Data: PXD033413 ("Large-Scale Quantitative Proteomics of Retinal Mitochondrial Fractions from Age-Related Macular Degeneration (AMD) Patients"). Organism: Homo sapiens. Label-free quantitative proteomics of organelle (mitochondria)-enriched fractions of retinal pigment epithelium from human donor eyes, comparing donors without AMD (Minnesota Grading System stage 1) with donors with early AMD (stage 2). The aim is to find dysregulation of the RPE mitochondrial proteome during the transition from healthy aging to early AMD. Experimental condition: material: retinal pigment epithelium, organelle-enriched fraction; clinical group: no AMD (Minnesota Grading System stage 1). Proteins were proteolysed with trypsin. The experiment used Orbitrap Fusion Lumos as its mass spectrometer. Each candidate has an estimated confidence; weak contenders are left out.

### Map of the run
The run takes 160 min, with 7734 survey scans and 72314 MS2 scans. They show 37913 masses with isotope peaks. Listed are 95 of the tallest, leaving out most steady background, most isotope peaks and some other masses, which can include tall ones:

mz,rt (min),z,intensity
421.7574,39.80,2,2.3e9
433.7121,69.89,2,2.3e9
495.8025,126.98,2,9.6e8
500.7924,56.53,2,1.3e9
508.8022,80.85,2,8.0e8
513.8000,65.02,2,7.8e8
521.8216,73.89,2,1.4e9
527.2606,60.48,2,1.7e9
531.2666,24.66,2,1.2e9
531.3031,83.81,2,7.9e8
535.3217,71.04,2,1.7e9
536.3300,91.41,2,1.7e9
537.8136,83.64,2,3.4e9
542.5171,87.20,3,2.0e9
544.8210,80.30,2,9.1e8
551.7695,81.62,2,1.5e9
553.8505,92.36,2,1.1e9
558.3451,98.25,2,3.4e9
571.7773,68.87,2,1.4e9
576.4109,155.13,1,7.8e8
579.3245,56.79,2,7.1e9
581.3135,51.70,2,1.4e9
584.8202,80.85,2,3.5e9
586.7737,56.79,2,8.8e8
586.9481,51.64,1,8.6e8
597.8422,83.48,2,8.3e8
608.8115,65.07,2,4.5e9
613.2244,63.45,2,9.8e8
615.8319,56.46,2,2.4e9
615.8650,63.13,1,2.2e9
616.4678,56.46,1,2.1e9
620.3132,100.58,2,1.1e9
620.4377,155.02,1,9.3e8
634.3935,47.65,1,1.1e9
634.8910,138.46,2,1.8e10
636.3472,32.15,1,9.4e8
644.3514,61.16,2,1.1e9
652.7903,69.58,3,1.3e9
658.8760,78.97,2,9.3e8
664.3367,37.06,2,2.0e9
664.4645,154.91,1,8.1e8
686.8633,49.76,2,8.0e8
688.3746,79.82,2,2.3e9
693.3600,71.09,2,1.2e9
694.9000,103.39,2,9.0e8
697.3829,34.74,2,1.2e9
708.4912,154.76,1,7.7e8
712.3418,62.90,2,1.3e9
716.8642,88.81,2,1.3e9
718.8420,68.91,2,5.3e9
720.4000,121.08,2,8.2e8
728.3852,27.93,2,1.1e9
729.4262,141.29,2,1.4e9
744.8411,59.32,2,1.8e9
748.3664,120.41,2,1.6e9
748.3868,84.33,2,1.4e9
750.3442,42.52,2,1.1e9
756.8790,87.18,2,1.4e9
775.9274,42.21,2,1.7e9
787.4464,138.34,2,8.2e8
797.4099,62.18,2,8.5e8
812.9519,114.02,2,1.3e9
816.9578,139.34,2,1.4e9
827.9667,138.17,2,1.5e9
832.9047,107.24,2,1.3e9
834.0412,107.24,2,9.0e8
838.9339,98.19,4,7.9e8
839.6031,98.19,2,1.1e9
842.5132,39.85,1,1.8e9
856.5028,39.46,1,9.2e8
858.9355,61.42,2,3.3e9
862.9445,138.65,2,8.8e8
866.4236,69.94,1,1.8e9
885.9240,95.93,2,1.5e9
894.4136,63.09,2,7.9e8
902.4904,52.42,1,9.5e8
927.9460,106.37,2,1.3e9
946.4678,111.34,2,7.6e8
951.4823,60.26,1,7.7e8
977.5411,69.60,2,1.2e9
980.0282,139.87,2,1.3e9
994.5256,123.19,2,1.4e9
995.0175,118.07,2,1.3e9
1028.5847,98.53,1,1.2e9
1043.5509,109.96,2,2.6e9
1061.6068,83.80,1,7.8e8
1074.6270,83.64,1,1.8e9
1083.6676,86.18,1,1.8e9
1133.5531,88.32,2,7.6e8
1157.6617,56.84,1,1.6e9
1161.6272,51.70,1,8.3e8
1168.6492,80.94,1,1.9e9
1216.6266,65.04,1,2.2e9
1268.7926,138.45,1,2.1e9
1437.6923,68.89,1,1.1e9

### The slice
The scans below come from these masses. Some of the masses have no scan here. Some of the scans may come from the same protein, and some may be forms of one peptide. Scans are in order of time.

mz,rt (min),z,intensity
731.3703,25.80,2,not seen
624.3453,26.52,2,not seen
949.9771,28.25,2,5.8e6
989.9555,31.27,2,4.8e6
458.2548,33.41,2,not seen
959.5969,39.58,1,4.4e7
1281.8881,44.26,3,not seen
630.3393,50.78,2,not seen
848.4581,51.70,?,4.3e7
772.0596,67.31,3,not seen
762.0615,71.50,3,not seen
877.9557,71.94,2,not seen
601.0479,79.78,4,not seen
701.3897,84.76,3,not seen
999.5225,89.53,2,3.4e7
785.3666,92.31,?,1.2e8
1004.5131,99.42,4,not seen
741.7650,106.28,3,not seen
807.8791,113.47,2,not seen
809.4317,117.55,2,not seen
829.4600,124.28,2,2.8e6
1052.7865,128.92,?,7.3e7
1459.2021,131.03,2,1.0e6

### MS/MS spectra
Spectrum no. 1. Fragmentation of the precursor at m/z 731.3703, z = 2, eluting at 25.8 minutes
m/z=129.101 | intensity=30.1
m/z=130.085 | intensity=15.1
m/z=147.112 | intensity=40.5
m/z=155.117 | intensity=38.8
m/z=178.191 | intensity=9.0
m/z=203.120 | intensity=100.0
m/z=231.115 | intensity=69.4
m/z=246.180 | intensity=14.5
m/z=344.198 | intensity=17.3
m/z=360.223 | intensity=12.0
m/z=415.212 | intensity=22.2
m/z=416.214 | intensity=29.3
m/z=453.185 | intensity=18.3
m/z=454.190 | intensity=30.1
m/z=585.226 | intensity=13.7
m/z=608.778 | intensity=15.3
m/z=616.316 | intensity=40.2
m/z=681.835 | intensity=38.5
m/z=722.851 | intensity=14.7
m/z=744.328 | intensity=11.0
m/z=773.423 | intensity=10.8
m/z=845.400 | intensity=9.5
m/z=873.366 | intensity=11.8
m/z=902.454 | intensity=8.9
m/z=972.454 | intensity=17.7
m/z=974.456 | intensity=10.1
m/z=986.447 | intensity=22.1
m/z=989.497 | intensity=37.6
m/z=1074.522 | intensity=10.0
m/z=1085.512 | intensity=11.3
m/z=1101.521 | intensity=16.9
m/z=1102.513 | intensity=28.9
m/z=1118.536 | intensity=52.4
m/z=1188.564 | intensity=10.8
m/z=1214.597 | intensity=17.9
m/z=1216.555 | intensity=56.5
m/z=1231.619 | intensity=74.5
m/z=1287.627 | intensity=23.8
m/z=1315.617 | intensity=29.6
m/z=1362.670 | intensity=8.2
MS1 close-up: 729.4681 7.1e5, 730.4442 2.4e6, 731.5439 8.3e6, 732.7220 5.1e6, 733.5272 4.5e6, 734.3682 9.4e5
Matched peaks:
147.11: y1 +K
246.18: y2 +V
360.22: y3 +N
773.42: y6 +REQ
902.45: y7 +E
989.50: y8 +S
1118.54: y9 +E
1231.62: y10 +L
616.32: y10²⁺
1362.67: y11 +M
681.84: y11²⁺
231.12: b2 +VM
344.20: b3 +L
974.46: b8
1102.51: b9 +Q
1216.56: b10 +N
608.78: b10²⁺
1315.62: b11 +V
129.10: y1-H2O
130.09: y1-NH3
1101.52: y9-NH3
1214.60: y10-NH3
203.12: a2
1074.52: a9
1188.56: a10
1287.63: a11
722.85: prec-NH3²⁺
Top hit: VMLESEREQNVK (0.99)

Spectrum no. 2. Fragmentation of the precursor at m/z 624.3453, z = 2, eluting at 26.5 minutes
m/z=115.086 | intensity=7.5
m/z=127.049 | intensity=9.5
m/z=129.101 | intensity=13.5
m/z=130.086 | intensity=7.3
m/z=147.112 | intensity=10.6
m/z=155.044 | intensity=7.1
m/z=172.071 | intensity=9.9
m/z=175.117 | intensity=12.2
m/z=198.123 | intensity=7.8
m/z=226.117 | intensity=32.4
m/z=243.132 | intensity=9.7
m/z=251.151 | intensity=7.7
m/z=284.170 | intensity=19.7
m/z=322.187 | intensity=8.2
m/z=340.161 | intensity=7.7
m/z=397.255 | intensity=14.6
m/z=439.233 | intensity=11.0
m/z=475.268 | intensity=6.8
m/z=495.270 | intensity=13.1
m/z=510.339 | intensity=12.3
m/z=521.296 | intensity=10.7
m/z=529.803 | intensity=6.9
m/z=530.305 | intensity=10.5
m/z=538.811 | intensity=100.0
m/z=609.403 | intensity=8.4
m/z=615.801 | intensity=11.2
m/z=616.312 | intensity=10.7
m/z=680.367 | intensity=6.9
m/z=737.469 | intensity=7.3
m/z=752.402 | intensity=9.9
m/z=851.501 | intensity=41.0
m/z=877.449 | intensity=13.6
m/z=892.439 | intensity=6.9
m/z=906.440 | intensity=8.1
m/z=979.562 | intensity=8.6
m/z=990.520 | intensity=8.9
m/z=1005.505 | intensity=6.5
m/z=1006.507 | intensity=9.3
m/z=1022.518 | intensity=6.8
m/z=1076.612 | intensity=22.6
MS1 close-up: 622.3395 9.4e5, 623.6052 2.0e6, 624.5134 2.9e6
Matched peaks:
147.11: y1 +K
284.17: y2 +H
397.26: y3 +L
510.34: y4 +L
609.40: y5 +V
737.47: y6 +Q
851.50: y7 +N
979.56: y8 +Q
1076.61: y9 +P
538.81: y9²⁺
172.07: b2 +GN
129.10: y1-H2O
130.09: y1-NH3
530.31: y9-NH3²⁺
155.04: b2-NH3
198.12: int. PQ-CO
226.12: int. PQ
251.15: int. LH
340.16: int. NPQ
680.37: int. PQNQVL
Top hit: GNPQNQVLLHK (0.99)

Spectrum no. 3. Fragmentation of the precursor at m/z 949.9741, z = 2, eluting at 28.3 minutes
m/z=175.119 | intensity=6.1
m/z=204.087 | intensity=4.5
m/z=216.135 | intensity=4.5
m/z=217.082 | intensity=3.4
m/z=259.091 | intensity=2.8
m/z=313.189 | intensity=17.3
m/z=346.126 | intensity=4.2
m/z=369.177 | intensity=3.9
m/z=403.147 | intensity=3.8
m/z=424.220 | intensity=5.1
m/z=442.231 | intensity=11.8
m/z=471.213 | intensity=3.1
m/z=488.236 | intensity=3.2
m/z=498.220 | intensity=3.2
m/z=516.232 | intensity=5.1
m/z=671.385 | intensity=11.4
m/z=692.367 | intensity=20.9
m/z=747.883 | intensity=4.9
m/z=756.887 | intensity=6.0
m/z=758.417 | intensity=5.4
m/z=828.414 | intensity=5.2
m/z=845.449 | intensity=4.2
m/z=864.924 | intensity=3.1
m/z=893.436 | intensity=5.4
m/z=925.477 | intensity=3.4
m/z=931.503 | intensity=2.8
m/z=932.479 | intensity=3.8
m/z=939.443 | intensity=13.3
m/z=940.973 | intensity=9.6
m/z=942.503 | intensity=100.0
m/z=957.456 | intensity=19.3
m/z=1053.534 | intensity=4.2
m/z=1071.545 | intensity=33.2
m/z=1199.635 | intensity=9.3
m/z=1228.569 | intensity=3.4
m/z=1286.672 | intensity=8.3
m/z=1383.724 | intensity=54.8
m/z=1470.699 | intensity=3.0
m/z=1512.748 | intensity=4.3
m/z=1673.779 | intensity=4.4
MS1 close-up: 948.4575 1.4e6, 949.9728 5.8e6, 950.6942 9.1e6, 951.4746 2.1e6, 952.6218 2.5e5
Matched peaks:
175.12: y1 +R
671.39: y6
758.42: y7 +S
845.45: y8 +S
942.50: y9 +P
1071.55: y10 +E
1199.64: y11 +K
1286.67: y12 +S
1383.72: y13 +P
692.37: y13²⁺
756.89: y14²⁺ +E
864.92: y16²⁺ +SE
893.44: y17²⁺ +G
516.23: b5
828.41: b8 +PSK
957.46: b9 +E
1228.57: b12 +PSS
925.48: y9-NH3
1053.53: y10-H2O
747.88: y14-H2O²⁺
369.18: b4-H2O
498.22: b5-H2O
939.44: b9-H2O
488.24: a5
940.97: prec-H2O²⁺
216.14: int. SK
217.08: int. SE
259.09: int. EE
313.19: int. PSK
346.13: int. SEE
403.15: int. GSEE
442.23: int. EPSK
Top hit: LGSEEPSKEPSSPSAQLR (0.99)

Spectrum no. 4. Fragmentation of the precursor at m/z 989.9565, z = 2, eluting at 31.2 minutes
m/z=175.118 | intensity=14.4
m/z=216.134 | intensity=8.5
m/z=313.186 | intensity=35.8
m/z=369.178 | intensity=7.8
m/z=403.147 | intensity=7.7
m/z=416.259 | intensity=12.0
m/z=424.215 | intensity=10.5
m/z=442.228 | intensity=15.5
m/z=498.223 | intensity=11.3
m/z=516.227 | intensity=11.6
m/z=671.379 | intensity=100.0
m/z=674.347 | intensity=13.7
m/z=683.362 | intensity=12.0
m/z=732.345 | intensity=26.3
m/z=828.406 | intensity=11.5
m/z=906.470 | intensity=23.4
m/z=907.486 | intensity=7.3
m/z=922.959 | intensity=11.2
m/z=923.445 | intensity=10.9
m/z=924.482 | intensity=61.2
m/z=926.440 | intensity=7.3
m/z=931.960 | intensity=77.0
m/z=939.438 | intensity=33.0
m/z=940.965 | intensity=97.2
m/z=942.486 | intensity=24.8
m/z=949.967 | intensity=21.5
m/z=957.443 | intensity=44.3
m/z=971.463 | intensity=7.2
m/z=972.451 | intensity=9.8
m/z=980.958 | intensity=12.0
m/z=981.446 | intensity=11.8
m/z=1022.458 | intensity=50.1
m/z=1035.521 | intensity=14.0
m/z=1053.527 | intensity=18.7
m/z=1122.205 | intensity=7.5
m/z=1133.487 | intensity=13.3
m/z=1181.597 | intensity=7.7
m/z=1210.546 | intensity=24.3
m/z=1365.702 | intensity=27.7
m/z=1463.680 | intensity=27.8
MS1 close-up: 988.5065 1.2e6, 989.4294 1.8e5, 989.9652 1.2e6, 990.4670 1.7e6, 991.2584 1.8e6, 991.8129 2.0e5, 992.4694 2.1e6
Against scan 3, this peptide measures about 79.96 Da heavier. Shared peaks include scan 3's b5, b8, b9, y1 and y6. Moved by the same mass, divided by the ion's charge: scan 3's y9 to 1022.46, y13 to 1463.68, y13²⁺ to 732.35.
Matched peaks:
175.12: y1 +R
416.26: y3 +QL
671.38: y6 +PSA
1022.46: y9 +PSS[Phospho]
1463.68: y13
732.35: y13²⁺
516.23: b5
828.41: b8 +PSK
957.44: b9 +E
924.48: y9-H3PO4
1053.53: y10-H3PO4
1133.49: y10-H2O
1365.70: y13-H3PO4
683.36: y13-H3PO4²⁺
369.18: b4-H2O
939.44: b9-H2O
1210.55: b12-H3PO4
940.97: prec-H3PO4²⁺
981.45: prec-NH3²⁺
216.13: int. SK
313.19: int. PSK
403.15: int. GSEE
442.23: int. EPSK
Top hit: LGSEEPSKEPSS[Phospho]PSAQLR (0.85); alternatively LGSEEPSKEPS[Phospho]SPSAQLR (0.05)

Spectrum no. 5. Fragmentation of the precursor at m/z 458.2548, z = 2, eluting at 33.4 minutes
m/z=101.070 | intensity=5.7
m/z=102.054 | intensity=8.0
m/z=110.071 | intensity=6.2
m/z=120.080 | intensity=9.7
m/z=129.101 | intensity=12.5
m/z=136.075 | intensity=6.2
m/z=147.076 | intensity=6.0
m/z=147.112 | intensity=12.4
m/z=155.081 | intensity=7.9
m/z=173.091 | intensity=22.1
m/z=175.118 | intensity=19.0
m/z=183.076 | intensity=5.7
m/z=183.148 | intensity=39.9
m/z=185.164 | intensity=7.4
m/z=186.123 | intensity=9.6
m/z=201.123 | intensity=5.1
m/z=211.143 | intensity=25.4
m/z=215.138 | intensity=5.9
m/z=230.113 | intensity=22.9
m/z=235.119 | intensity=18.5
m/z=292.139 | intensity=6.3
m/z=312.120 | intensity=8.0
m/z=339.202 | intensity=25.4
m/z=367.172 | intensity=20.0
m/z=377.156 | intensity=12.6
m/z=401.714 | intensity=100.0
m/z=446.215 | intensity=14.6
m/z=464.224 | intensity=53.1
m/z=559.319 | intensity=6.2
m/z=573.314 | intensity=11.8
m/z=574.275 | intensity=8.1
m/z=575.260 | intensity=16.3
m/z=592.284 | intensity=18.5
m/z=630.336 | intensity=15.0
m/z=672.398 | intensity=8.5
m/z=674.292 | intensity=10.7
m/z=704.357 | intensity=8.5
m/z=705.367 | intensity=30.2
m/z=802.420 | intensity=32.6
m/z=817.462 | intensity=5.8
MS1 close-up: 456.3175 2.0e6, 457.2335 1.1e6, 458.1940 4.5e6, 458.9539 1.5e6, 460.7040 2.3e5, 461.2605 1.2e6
Matched peaks:
173.09: y2 +PG
230.11: y3 +G
367.17: y4 +H
464.22: y5 +P
592.28: y6 +Q
705.37: y7 +L
802.42: y8 +P
401.71: y8²⁺
211.14: b2 +IP
155.08: y2-H2O
575.26: y6-NH3
183.15: a2
235.12: int. PH
292.14: int. PHG
339.20: int. PLQ
573.31: int. PLQPH
630.34: int. PLQPHG
101.07: Q immonium
110.07: H immonium
Top hit: IPLQPHGPG (0.99)

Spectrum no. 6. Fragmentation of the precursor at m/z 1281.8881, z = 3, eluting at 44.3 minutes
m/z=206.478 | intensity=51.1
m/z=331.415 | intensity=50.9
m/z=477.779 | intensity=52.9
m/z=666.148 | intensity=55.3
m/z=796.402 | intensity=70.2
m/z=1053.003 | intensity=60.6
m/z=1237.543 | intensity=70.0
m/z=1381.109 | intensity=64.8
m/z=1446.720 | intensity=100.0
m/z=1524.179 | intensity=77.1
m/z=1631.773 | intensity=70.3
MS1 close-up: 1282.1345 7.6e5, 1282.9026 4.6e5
Matched peaks:
796.40: y7
1446.72: y13
1053.00: y18²⁺
1381.11: y24²⁺
1524.18: y28²⁺
Top hit: YMGTESQGSAAAEPEDDSFHWTPHTSVEPGHSDKR (0.60); alternatively something unlisted (0.40)

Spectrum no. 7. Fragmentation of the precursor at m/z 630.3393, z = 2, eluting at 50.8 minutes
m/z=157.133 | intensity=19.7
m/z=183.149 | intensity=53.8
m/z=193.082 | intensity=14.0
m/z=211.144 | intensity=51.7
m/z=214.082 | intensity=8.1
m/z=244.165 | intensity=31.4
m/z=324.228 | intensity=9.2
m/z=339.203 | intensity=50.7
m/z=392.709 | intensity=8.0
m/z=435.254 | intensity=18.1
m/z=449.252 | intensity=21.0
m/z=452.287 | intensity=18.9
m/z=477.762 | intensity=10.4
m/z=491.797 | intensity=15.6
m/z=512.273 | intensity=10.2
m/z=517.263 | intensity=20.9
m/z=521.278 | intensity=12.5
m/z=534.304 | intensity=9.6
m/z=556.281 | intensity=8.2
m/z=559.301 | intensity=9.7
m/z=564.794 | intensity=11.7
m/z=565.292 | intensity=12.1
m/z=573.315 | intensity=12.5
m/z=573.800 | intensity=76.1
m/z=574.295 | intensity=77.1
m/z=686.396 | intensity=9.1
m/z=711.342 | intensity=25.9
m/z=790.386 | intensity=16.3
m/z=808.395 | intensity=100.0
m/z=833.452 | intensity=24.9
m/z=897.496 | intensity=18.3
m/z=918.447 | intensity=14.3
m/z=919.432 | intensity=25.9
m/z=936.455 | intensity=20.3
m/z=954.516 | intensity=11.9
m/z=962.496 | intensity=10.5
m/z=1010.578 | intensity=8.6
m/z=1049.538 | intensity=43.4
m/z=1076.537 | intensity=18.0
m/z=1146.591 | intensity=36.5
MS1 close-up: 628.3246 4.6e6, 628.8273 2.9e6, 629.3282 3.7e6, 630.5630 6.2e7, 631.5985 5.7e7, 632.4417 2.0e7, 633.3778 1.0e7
Against scan 5, this peptide measures about 344.17 Da heavier. Shared peaks include that scan's b2. Shifted by that mass: that scan's y2 to 517.26 (y6 here), y4 to 711.34 (y8 here), y5 to 808.40 (y9 here), y6 to 936.46 (y10 here), y7 to 1049.54 (y11 here).
Matched peaks:
193.08: y2 +SS
517.26: y6
711.34: y8 +HG
808.40: y9 +P
936.46: y10 +Q
1049.54: y11 +L
1146.59: y12 +P
573.80: y12²⁺
211.14: b2 +IP
324.23: b3 +L
452.29: b4 +Q
686.40: b6 +PH
897.50: b9 +GPG
449.25: b9²⁺
1010.58: b10 +L
534.30: b11²⁺ +G
790.39: y9-H2O
918.45: y10-H2O
919.43: y10-NH3
564.79: y12-H2O²⁺
565.29: y12-NH3²⁺
183.15: a2
339.20: int. PLQ
559.30: int. PHGPGL
573.32: int. PLQPH
Top hit: IPLQPHGPGLGSS (0.99)

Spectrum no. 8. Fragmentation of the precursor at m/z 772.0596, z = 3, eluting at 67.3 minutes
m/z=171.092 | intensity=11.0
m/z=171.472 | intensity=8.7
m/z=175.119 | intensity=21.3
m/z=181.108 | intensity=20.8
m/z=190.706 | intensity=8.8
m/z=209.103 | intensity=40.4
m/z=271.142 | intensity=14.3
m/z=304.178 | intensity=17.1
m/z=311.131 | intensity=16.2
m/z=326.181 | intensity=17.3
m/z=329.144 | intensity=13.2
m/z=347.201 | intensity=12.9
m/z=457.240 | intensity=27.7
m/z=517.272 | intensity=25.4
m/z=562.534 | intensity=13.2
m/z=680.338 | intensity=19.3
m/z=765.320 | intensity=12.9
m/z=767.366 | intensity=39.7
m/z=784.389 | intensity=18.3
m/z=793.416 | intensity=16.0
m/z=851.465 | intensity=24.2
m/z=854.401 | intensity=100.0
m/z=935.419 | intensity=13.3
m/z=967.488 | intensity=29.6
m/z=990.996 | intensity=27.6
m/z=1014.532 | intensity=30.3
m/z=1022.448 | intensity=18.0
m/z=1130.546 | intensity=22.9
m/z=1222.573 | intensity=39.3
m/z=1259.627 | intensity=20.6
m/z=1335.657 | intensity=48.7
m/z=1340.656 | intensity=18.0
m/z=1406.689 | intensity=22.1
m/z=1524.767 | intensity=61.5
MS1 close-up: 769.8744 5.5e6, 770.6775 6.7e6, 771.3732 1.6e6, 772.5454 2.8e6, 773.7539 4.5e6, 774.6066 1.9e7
Matched peaks:
175.12: y1 +R
517.27: y5
680.34: y6 +Y
767.37: y7 +S
854.40: y8 +S
967.49: y9 +I
1130.55: y10 +Y
1524.77: y14
991.00: y19²⁺
326.18: y3-NH3
329.14: int. PGSS
457.24: int. PGSSK
Top hit: GLYPGSSKPSPIYISSYSSPAR (0.90)

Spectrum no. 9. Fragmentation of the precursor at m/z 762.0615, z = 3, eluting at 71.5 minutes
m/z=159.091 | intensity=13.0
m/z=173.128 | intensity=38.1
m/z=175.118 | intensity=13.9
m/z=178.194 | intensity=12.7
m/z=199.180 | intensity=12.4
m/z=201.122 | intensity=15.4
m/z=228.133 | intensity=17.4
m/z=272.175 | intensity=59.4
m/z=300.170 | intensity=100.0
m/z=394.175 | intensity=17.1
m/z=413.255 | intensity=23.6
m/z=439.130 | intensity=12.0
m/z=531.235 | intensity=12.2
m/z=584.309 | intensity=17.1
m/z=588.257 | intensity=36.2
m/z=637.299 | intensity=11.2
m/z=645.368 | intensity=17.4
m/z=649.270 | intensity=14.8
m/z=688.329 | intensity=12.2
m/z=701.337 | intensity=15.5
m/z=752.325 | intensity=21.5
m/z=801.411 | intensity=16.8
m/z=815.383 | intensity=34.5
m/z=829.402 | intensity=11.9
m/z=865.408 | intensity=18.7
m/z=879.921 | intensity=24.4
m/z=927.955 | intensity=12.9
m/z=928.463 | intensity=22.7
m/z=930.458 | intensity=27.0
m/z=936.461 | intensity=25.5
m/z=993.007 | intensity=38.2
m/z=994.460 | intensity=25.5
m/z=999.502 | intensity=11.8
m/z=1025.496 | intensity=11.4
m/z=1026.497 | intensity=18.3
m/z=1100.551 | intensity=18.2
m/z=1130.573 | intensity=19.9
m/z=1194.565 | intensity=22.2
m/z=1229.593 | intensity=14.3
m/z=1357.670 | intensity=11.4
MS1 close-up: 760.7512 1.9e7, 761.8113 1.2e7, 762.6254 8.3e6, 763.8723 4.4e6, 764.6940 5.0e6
Matched peaks:
394.18: y3 +SC[Carbamidomethyl]K
531.24: y4 +H
588.26: y5 +G
701.34: y6 +I
815.38: y7 +N
928.46: y8 +I
999.50: y9 +A
1100.55: y10 +T
1229.59: y11 +E
829.40: y15²⁺
879.92: y16²⁺ +T
936.46: y17²⁺ +L
993.01: y18²⁺ +I
300.17: b2 +IW
413.26: b3 +I
927.96: y17-NH3²⁺
584.31: b10-NH3²⁺
272.18: a2
228.13: int. IN
159.09: W immonium
Top hit: IWILTGDKQETAINIGHSC[Carbamidomethyl]K (0.99)
Likely co-fragmented peptide: TVQSLEIDLDSM[Oxidation]R (2+, m/z 761.87): y1 175.12, b2 201.12, y5 637.30, y6 752.33, y7 865.41, y10 1194.57

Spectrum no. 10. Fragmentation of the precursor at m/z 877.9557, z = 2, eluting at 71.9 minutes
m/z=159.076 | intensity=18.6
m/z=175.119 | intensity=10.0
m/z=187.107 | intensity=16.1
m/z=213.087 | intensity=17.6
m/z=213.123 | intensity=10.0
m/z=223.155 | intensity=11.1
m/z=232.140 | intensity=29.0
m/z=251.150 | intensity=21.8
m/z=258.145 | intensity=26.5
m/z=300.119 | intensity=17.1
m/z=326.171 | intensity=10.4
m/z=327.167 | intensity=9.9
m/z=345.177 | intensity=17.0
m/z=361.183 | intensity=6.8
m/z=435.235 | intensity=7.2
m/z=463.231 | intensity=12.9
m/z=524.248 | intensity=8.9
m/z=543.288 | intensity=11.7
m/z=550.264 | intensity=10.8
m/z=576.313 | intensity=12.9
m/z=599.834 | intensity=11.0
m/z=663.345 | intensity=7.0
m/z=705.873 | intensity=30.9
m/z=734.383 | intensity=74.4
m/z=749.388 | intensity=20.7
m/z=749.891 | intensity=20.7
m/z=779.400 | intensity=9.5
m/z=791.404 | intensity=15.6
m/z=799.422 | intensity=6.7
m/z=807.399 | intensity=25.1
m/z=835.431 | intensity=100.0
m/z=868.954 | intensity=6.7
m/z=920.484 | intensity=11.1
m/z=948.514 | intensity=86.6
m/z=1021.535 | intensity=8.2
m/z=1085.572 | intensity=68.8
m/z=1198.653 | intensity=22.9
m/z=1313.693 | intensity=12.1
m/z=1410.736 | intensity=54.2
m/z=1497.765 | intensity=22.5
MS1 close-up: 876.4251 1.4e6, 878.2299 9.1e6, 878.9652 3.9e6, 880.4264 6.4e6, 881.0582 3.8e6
Matched peaks:
175.12: y1 +R
232.14: y2 +G
361.18: y3 +E
524.25: y4 +Y
734.38: y6 +PI
835.43: y7 +T
948.51: y8 +I
1085.57: y9 +H
543.29: y9²⁺
1198.65: y10 +L
599.83: y10²⁺
1313.69: y11 +D
1410.74: y12 +P
705.87: y12²⁺
1497.77: y13 +S
749.39: y13²⁺
159.08: b2 +SA
258.15: b3 +V
345.18: b4 +S
807.40: b8
920.48: b9 +I
1021.54: b10 +T
327.17: b4-H2O
779.40: a8
868.95: prec-H2O²⁺
187.11: int. VS
213.09: int. PD
223.16: int. LH-CO
251.15: int. LH
300.12: int. SPD
326.17: int. PDL
463.23: int. PDLH
576.31: int. PDLHI
749.89: y13²⁺+i
Top hit: SAVSPDLHITPIYEGR (0.99)

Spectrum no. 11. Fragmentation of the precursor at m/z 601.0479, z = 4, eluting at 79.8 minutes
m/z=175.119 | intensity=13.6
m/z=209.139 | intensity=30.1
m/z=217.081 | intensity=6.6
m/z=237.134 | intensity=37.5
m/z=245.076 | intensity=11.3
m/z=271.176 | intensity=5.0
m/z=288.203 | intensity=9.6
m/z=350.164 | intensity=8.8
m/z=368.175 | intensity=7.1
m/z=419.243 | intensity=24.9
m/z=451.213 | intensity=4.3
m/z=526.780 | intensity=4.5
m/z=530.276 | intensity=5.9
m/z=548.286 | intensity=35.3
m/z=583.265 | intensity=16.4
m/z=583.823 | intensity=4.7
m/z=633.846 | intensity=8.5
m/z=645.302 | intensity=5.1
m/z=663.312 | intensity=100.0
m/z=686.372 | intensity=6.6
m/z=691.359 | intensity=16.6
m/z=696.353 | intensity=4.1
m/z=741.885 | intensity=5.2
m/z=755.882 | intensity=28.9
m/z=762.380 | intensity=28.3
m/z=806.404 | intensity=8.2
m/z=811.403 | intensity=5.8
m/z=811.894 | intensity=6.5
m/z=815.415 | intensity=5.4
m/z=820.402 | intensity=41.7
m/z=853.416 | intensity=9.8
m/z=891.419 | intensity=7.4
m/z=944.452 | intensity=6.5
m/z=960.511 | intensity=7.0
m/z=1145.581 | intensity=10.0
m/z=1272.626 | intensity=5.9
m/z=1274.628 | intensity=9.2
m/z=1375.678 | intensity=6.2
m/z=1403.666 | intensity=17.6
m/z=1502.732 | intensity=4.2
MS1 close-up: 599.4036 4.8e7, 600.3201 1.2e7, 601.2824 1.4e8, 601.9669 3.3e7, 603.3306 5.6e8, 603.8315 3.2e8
Matched peaks: none
Top hit: unidentified

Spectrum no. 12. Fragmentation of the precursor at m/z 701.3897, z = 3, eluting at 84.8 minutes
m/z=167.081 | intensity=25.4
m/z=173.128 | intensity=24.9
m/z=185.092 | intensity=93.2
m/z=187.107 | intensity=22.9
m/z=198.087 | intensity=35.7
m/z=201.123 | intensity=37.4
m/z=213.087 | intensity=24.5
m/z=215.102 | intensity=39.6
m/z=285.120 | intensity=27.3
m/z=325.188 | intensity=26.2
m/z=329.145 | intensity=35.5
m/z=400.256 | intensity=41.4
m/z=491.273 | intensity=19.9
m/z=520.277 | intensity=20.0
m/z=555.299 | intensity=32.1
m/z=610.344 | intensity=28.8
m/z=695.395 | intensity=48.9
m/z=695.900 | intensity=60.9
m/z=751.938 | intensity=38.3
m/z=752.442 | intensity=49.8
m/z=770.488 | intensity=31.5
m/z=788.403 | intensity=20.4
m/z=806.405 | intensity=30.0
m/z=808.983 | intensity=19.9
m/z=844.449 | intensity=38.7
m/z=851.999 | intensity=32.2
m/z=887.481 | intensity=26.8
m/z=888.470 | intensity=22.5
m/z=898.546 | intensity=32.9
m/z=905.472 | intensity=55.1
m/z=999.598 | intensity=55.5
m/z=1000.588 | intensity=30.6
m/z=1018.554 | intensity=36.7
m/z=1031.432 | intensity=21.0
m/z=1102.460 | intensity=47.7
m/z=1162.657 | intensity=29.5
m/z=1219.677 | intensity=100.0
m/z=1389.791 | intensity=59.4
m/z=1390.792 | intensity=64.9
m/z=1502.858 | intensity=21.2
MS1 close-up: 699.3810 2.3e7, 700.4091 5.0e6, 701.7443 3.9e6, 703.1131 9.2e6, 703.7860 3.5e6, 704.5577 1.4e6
Matched peaks:
400.26: y4
770.49: y7 +TLR
898.55: y8 +Q
999.60: y9 +T
1162.66: y10 +Y
1219.68: y11 +G
610.34: y11²⁺
1389.79: y13 +GL
695.40: y13²⁺
1502.86: y14 +I
751.94: y14²⁺
852.00: y16²⁺ +SL
215.10: b2 +VN[Deamidated]
329.15: b3 +N
187.11: a2
173.13: int. SL-CO
201.12: int. SL
695.90: y13²⁺+i
752.44: y14²⁺+i
1390.79: y13+i
Top hit: VN[Deamidated]NASLIGLGYTQTLRPGVK (0.95)

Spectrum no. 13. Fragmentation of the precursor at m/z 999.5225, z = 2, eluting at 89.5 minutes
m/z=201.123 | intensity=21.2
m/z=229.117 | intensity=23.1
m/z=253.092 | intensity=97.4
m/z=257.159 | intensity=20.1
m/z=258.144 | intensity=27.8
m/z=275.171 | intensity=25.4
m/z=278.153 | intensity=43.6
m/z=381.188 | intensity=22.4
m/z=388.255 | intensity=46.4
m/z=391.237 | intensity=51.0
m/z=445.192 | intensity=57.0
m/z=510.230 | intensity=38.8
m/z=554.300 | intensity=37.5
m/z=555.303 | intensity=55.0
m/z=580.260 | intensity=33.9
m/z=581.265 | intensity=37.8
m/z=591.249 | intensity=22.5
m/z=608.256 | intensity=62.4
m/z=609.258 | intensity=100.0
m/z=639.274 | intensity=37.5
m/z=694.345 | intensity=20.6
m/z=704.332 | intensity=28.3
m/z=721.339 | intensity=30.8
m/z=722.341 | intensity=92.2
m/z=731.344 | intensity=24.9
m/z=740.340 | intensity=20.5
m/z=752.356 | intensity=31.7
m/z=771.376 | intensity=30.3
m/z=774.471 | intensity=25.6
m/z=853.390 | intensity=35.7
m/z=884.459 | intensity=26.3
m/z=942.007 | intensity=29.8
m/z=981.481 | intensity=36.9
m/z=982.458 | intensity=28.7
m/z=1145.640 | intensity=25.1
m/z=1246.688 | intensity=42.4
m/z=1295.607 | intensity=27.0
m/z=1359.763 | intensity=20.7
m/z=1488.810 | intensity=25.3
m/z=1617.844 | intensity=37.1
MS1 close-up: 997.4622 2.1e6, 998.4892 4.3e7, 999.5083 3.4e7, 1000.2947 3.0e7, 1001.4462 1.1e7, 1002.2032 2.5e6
Matched peaks:
275.17: y2 +QK
388.26: y3 +L
774.47: y7
1145.64: y10 +EEL
1246.69: y11 +T
1359.76: y12 +L
1488.81: y13 +E
1617.84: y14 +E
942.01: y16²⁺ +HK
253.09: b2 +DH
381.19: b3 +K
510.23: b4 +E
639.27: b5 +E
752.36: b6 +L
1295.61: b11
257.16: y2-H2O
258.14: y2-NH3
Top hit: DHKEELTEELATTILQK (0.99)

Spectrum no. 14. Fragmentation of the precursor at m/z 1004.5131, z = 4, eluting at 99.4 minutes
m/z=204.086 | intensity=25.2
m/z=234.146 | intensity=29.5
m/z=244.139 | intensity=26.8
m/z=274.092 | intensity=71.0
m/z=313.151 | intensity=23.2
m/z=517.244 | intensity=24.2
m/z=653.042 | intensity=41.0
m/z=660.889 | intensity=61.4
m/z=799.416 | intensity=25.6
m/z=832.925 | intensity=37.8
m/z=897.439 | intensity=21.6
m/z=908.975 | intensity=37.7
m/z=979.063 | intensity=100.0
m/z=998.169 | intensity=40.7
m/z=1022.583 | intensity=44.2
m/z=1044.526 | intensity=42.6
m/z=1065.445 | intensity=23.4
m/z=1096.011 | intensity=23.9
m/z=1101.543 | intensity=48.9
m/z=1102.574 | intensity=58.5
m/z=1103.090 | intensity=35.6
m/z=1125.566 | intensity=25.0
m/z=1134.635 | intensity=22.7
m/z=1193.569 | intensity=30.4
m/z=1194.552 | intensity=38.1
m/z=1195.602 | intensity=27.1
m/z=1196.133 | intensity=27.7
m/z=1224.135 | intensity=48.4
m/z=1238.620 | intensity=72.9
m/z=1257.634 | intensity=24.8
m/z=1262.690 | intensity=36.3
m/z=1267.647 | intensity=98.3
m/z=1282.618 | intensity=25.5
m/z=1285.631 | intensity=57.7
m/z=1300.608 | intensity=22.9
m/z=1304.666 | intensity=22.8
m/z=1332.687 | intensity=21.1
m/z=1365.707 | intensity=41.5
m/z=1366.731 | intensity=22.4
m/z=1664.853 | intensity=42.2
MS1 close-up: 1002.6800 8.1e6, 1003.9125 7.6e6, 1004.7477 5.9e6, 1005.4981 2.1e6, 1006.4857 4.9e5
Matched peaks:
660.89: y12²⁺
979.06: y18²⁺
653.04: y18³⁺
1022.58: y19²⁺ +S
1224.14: y23²⁺
1267.65: y24²⁺ +S
1365.71: y26²⁺ +PV
897.44: b9
1044.53: b10 +F
1101.54: b11 +G
1285.63: b13 +PS
832.93: b18-H2O²⁺
1257.63: a13
Top hit: RGPLSQNGSFGPSPVSGGEC[Carbamidomethyl]SPPLTVEPPVRPLSATLNR (0.60); alternatively something unlisted (0.40)

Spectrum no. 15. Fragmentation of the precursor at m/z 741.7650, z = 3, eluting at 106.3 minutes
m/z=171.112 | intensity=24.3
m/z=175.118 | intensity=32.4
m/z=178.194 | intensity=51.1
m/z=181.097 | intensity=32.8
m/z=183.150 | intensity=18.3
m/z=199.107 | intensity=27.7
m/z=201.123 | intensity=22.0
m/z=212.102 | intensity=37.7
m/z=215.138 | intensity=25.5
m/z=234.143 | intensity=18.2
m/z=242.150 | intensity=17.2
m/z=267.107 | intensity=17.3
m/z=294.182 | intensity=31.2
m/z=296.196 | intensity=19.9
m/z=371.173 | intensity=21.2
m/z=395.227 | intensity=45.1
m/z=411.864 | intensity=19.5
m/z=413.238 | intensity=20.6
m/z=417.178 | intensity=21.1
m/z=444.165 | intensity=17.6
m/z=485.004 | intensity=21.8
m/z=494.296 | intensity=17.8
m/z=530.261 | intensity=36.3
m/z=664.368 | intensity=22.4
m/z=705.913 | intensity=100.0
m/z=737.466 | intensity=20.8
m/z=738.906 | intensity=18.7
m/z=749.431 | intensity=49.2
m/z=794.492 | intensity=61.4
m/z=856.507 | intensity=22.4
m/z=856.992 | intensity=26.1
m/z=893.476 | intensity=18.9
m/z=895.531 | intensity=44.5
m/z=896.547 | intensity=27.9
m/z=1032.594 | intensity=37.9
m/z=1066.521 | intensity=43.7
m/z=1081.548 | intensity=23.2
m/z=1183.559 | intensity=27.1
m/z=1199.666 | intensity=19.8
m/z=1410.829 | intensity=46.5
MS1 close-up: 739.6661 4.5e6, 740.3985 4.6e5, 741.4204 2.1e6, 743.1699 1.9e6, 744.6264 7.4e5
Matched peaks:
175.12: y1 +R
737.47: y7
794.49: y8 +G
895.53: y9 +T
1032.59: y10 +H
1410.83: y14
705.91: y14²⁺
749.43: y15²⁺ +S
856.51: y17²⁺ +TI
199.11: b2 +PT
413.24: b4 +LT
181.10: b2-H2O
294.18: b3-H2O
395.23: b4-H2O
494.30: b5-H2O
171.11: a2
201.12: int. TV
212.10: int. GPG
215.14: int. TL
Top hit: PTLTVTISPPLAHTGPGPVLVR (0.90)

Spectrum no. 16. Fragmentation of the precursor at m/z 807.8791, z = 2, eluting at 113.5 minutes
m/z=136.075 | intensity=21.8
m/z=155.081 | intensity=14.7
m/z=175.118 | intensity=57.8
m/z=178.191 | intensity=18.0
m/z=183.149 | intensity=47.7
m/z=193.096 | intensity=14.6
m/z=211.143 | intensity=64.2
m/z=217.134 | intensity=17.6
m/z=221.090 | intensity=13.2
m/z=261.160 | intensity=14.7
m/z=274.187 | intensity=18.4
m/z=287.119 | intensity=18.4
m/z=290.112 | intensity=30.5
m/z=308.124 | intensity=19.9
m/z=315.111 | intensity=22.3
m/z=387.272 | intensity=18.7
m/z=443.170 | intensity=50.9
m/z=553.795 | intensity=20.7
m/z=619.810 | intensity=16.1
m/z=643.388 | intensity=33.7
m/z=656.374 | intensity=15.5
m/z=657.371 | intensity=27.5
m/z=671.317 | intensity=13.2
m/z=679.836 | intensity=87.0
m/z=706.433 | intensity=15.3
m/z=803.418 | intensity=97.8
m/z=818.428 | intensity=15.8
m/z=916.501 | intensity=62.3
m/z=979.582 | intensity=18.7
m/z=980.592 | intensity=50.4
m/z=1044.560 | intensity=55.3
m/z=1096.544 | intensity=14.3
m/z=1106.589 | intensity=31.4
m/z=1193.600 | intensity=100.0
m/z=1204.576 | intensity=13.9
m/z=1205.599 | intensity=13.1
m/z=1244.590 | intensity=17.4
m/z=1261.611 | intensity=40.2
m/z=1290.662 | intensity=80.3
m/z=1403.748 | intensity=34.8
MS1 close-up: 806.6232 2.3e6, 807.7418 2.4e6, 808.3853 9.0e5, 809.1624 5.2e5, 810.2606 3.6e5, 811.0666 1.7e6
Matched peaks: none
Top hit: no peptide assigned

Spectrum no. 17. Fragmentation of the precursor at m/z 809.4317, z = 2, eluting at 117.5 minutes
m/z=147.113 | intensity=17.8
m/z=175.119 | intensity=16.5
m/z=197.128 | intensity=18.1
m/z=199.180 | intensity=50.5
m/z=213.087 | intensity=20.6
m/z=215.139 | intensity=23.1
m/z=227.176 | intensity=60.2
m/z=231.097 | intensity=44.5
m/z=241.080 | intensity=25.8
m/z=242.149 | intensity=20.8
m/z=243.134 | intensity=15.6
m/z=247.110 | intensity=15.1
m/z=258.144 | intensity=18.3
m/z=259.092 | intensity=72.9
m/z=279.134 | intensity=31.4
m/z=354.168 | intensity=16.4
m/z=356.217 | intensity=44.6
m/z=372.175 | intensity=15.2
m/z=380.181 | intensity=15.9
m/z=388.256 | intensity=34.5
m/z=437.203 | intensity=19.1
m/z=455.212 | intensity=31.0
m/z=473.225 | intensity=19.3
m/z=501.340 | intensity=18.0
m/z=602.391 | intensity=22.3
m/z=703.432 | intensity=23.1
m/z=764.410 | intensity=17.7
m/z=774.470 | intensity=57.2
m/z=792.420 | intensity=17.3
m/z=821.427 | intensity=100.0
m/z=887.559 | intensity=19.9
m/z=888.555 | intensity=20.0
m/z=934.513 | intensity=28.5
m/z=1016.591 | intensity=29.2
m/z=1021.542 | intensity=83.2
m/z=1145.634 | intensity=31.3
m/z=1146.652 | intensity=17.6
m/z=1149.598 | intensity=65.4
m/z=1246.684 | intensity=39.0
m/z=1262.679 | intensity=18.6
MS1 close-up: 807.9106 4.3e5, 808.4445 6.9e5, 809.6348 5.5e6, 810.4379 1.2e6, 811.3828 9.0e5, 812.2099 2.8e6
Against scan 13, this peptide measures about 380.18 Da lighter. Shared peaks include scan 13's y3, y7, y10 and y11. Shifted by that mass: that scan's b5 to 259.09 (b2 here), b6 to 372.18 (b3 here).
Matched peaks:
147.11: y1 +K
388.26: y3 +LQ
501.34: y4 +I
602.39: y5 +T
703.43: y6 +T
774.47: y7 +A
887.56: y8 +L
1016.59: y9 +E
1145.63: y10 +E
1246.68: y11 +T
259.09: b2 +EE
372.18: b3 +L
473.23: b4 +T
258.14: y2-NH3
241.08: b2-H2O
354.17: b3-H2O
455.21: b4-H2O
231.10: a2
197.13: int. LT-H2O
215.14: int. LT
242.15: int. LQ
243.13: int. EL
888.56: y8+i
Top hit: EELTEELATTILQK (0.99)
Likely co-fragmented peptide: LLELQSIGTNNFLR (2+, m/z 809.45): y1 175.12, b2 227.18, b3 356.22, y7 821.43, y8 934.51, y9 1021.54, y10 1149.60, y11 1262.68

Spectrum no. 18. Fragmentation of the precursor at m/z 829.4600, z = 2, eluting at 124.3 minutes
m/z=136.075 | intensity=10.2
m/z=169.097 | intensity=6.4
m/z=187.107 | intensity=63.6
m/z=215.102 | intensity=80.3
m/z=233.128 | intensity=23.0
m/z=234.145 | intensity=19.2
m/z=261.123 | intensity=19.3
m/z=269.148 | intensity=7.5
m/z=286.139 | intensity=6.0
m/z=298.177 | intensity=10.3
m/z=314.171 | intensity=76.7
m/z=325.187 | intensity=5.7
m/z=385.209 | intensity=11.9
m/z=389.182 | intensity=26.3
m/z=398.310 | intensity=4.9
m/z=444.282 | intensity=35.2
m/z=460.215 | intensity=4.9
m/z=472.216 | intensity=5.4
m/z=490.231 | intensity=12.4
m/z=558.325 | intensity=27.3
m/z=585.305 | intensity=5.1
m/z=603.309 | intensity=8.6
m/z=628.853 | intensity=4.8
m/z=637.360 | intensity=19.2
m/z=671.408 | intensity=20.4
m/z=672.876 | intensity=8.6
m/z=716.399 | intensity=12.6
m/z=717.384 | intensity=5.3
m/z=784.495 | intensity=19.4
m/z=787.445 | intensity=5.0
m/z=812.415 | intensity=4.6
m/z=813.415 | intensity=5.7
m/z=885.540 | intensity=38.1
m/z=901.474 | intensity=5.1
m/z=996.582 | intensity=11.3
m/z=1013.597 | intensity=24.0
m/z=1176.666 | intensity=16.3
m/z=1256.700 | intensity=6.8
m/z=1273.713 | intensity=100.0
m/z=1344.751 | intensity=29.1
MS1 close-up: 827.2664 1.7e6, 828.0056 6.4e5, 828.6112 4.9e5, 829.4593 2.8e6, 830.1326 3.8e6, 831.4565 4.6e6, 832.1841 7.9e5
Matched peaks:
234.15: y2 +SK
444.28: y4 +PL
558.33: y5 +N
671.41: y6 +L
784.50: y7 +L
885.54: y8 +T
1013.60: y9 +Q
1176.67: y10 +Y
1273.71: y11 +P
637.36: y11²⁺
1344.75: y12 +A
672.88: y12²⁺
215.10: b2 +DV
314.17: b3 +V
385.21: b4 +A
628.85: y11-NH3²⁺
187.11: a2
169.10: int. AP
233.13: int. PY-CO
261.12: int. PY
298.18: int. PLS
325.19: int. LNP
389.18: int. PYQ
490.23: int. PYQT
603.31: int. PYQTL
716.40: int. PYQTLL
136.08: Y immonium
Top hit: DVVAPYQTLLNPLSK (0.99)

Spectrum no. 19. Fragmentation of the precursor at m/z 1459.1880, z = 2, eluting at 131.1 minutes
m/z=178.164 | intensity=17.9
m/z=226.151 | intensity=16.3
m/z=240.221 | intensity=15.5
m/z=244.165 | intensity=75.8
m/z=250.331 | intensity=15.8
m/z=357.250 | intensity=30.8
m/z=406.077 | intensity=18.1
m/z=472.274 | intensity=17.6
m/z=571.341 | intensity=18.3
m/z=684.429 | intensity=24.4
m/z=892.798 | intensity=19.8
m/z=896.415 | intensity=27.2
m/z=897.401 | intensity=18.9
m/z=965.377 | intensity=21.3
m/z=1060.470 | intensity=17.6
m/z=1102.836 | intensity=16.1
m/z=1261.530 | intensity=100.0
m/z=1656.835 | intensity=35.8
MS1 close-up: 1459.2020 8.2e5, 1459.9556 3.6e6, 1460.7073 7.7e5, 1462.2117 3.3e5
Matched peaks:
244.17: y2 +PK
357.25: y3 +I
472.27: y4 +D
571.34: y5 +V
684.43: y6 +I
1656.84: y15
896.42: b9
1261.53: b12 +YSD
1060.47: y19-NH3²⁺
Top hit: [Gln->pyro-Glu]-QGKPQSATDYSDPDNVDDGLFIVDIPK (0.90)

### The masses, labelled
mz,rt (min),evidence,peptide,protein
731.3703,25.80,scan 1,VMLESEREQNVK,MIA3
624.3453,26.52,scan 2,GNPQNQVLLHK,ITPR2
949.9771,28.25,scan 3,LGSEEPSKEPSSPSAQLR,MYRIP
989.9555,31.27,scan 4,LGSEEPSKEPSS[Phospho]PSAQLR (site uncertain),MYRIP
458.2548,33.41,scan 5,IPLQPHGPG,SLC22A8
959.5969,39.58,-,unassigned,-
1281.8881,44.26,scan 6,YMGTESQGSAAAEPEDDSFHWTPHTSVEPGHSDKR (uncertain),"MIA3, if the peptide is right"
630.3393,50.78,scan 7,IPLQPHGPGLGSS,SLC22A8
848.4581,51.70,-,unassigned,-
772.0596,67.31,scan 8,GLYPGSSKPSPIYISSYSSPAR,PKP4
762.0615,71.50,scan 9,IWILTGDKQETAINIGHSC[Carbamidomethyl]K,ATP8A1
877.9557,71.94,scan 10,SAVSPDLHITPIYEGR,PKP4
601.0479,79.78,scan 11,unassigned,-
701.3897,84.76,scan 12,VN[Deamidated]NASLIGLGYTQTLRPGVK,VDAC3
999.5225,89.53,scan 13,DHKEELTEELATTILQK,MYRIP
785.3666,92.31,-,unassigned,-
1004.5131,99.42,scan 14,RGPLSQNGSFGPSPVSGGEC[Carbamidomethyl]SPPLTVEPPVRPLSATLNR (uncertain),"MIA3, if the peptide is right"
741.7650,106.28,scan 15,PTLTVTISPPLAHTGPGPVLVR,LIPE
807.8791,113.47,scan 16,unassigned,-
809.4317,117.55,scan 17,EELTEELATTILQK,MYRIP
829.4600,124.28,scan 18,DVVAPYQTLLNPLSK,TRPM7
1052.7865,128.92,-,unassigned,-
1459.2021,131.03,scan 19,[Gln->pyro-Glu]-QGKPQSATDYSDPDNVDDGLFIVDIPK,MIA3

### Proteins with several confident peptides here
- Scans 1 and 19: 2 peptides of Transport and Golgi organization protein 1 homolog (MIA3, Q5JRA6). These scans cover residues 425-451 and 1288-1299 of its 1907 residues. Scans 6 and 14 may belong here too.
- Scans 3, 4, 13 and 17: 3 peptides of Rab effector MyRIP (MYRIP, Q8NFW9). These scans cover residues 227-243 and 532-549 of its 859 residues.
- Scans 5 and 7: 2 peptides of Organic anion transporter 3 (SLC22A8, Q8TCC7). These scans cover residues 530-542 of its 542 residues.
- Scans 8 and 10: 2 peptides of Plakophilin-4 (PKP4, Q99569). These scans cover residues 403-418 and 1082-1103 of its 1192 residues.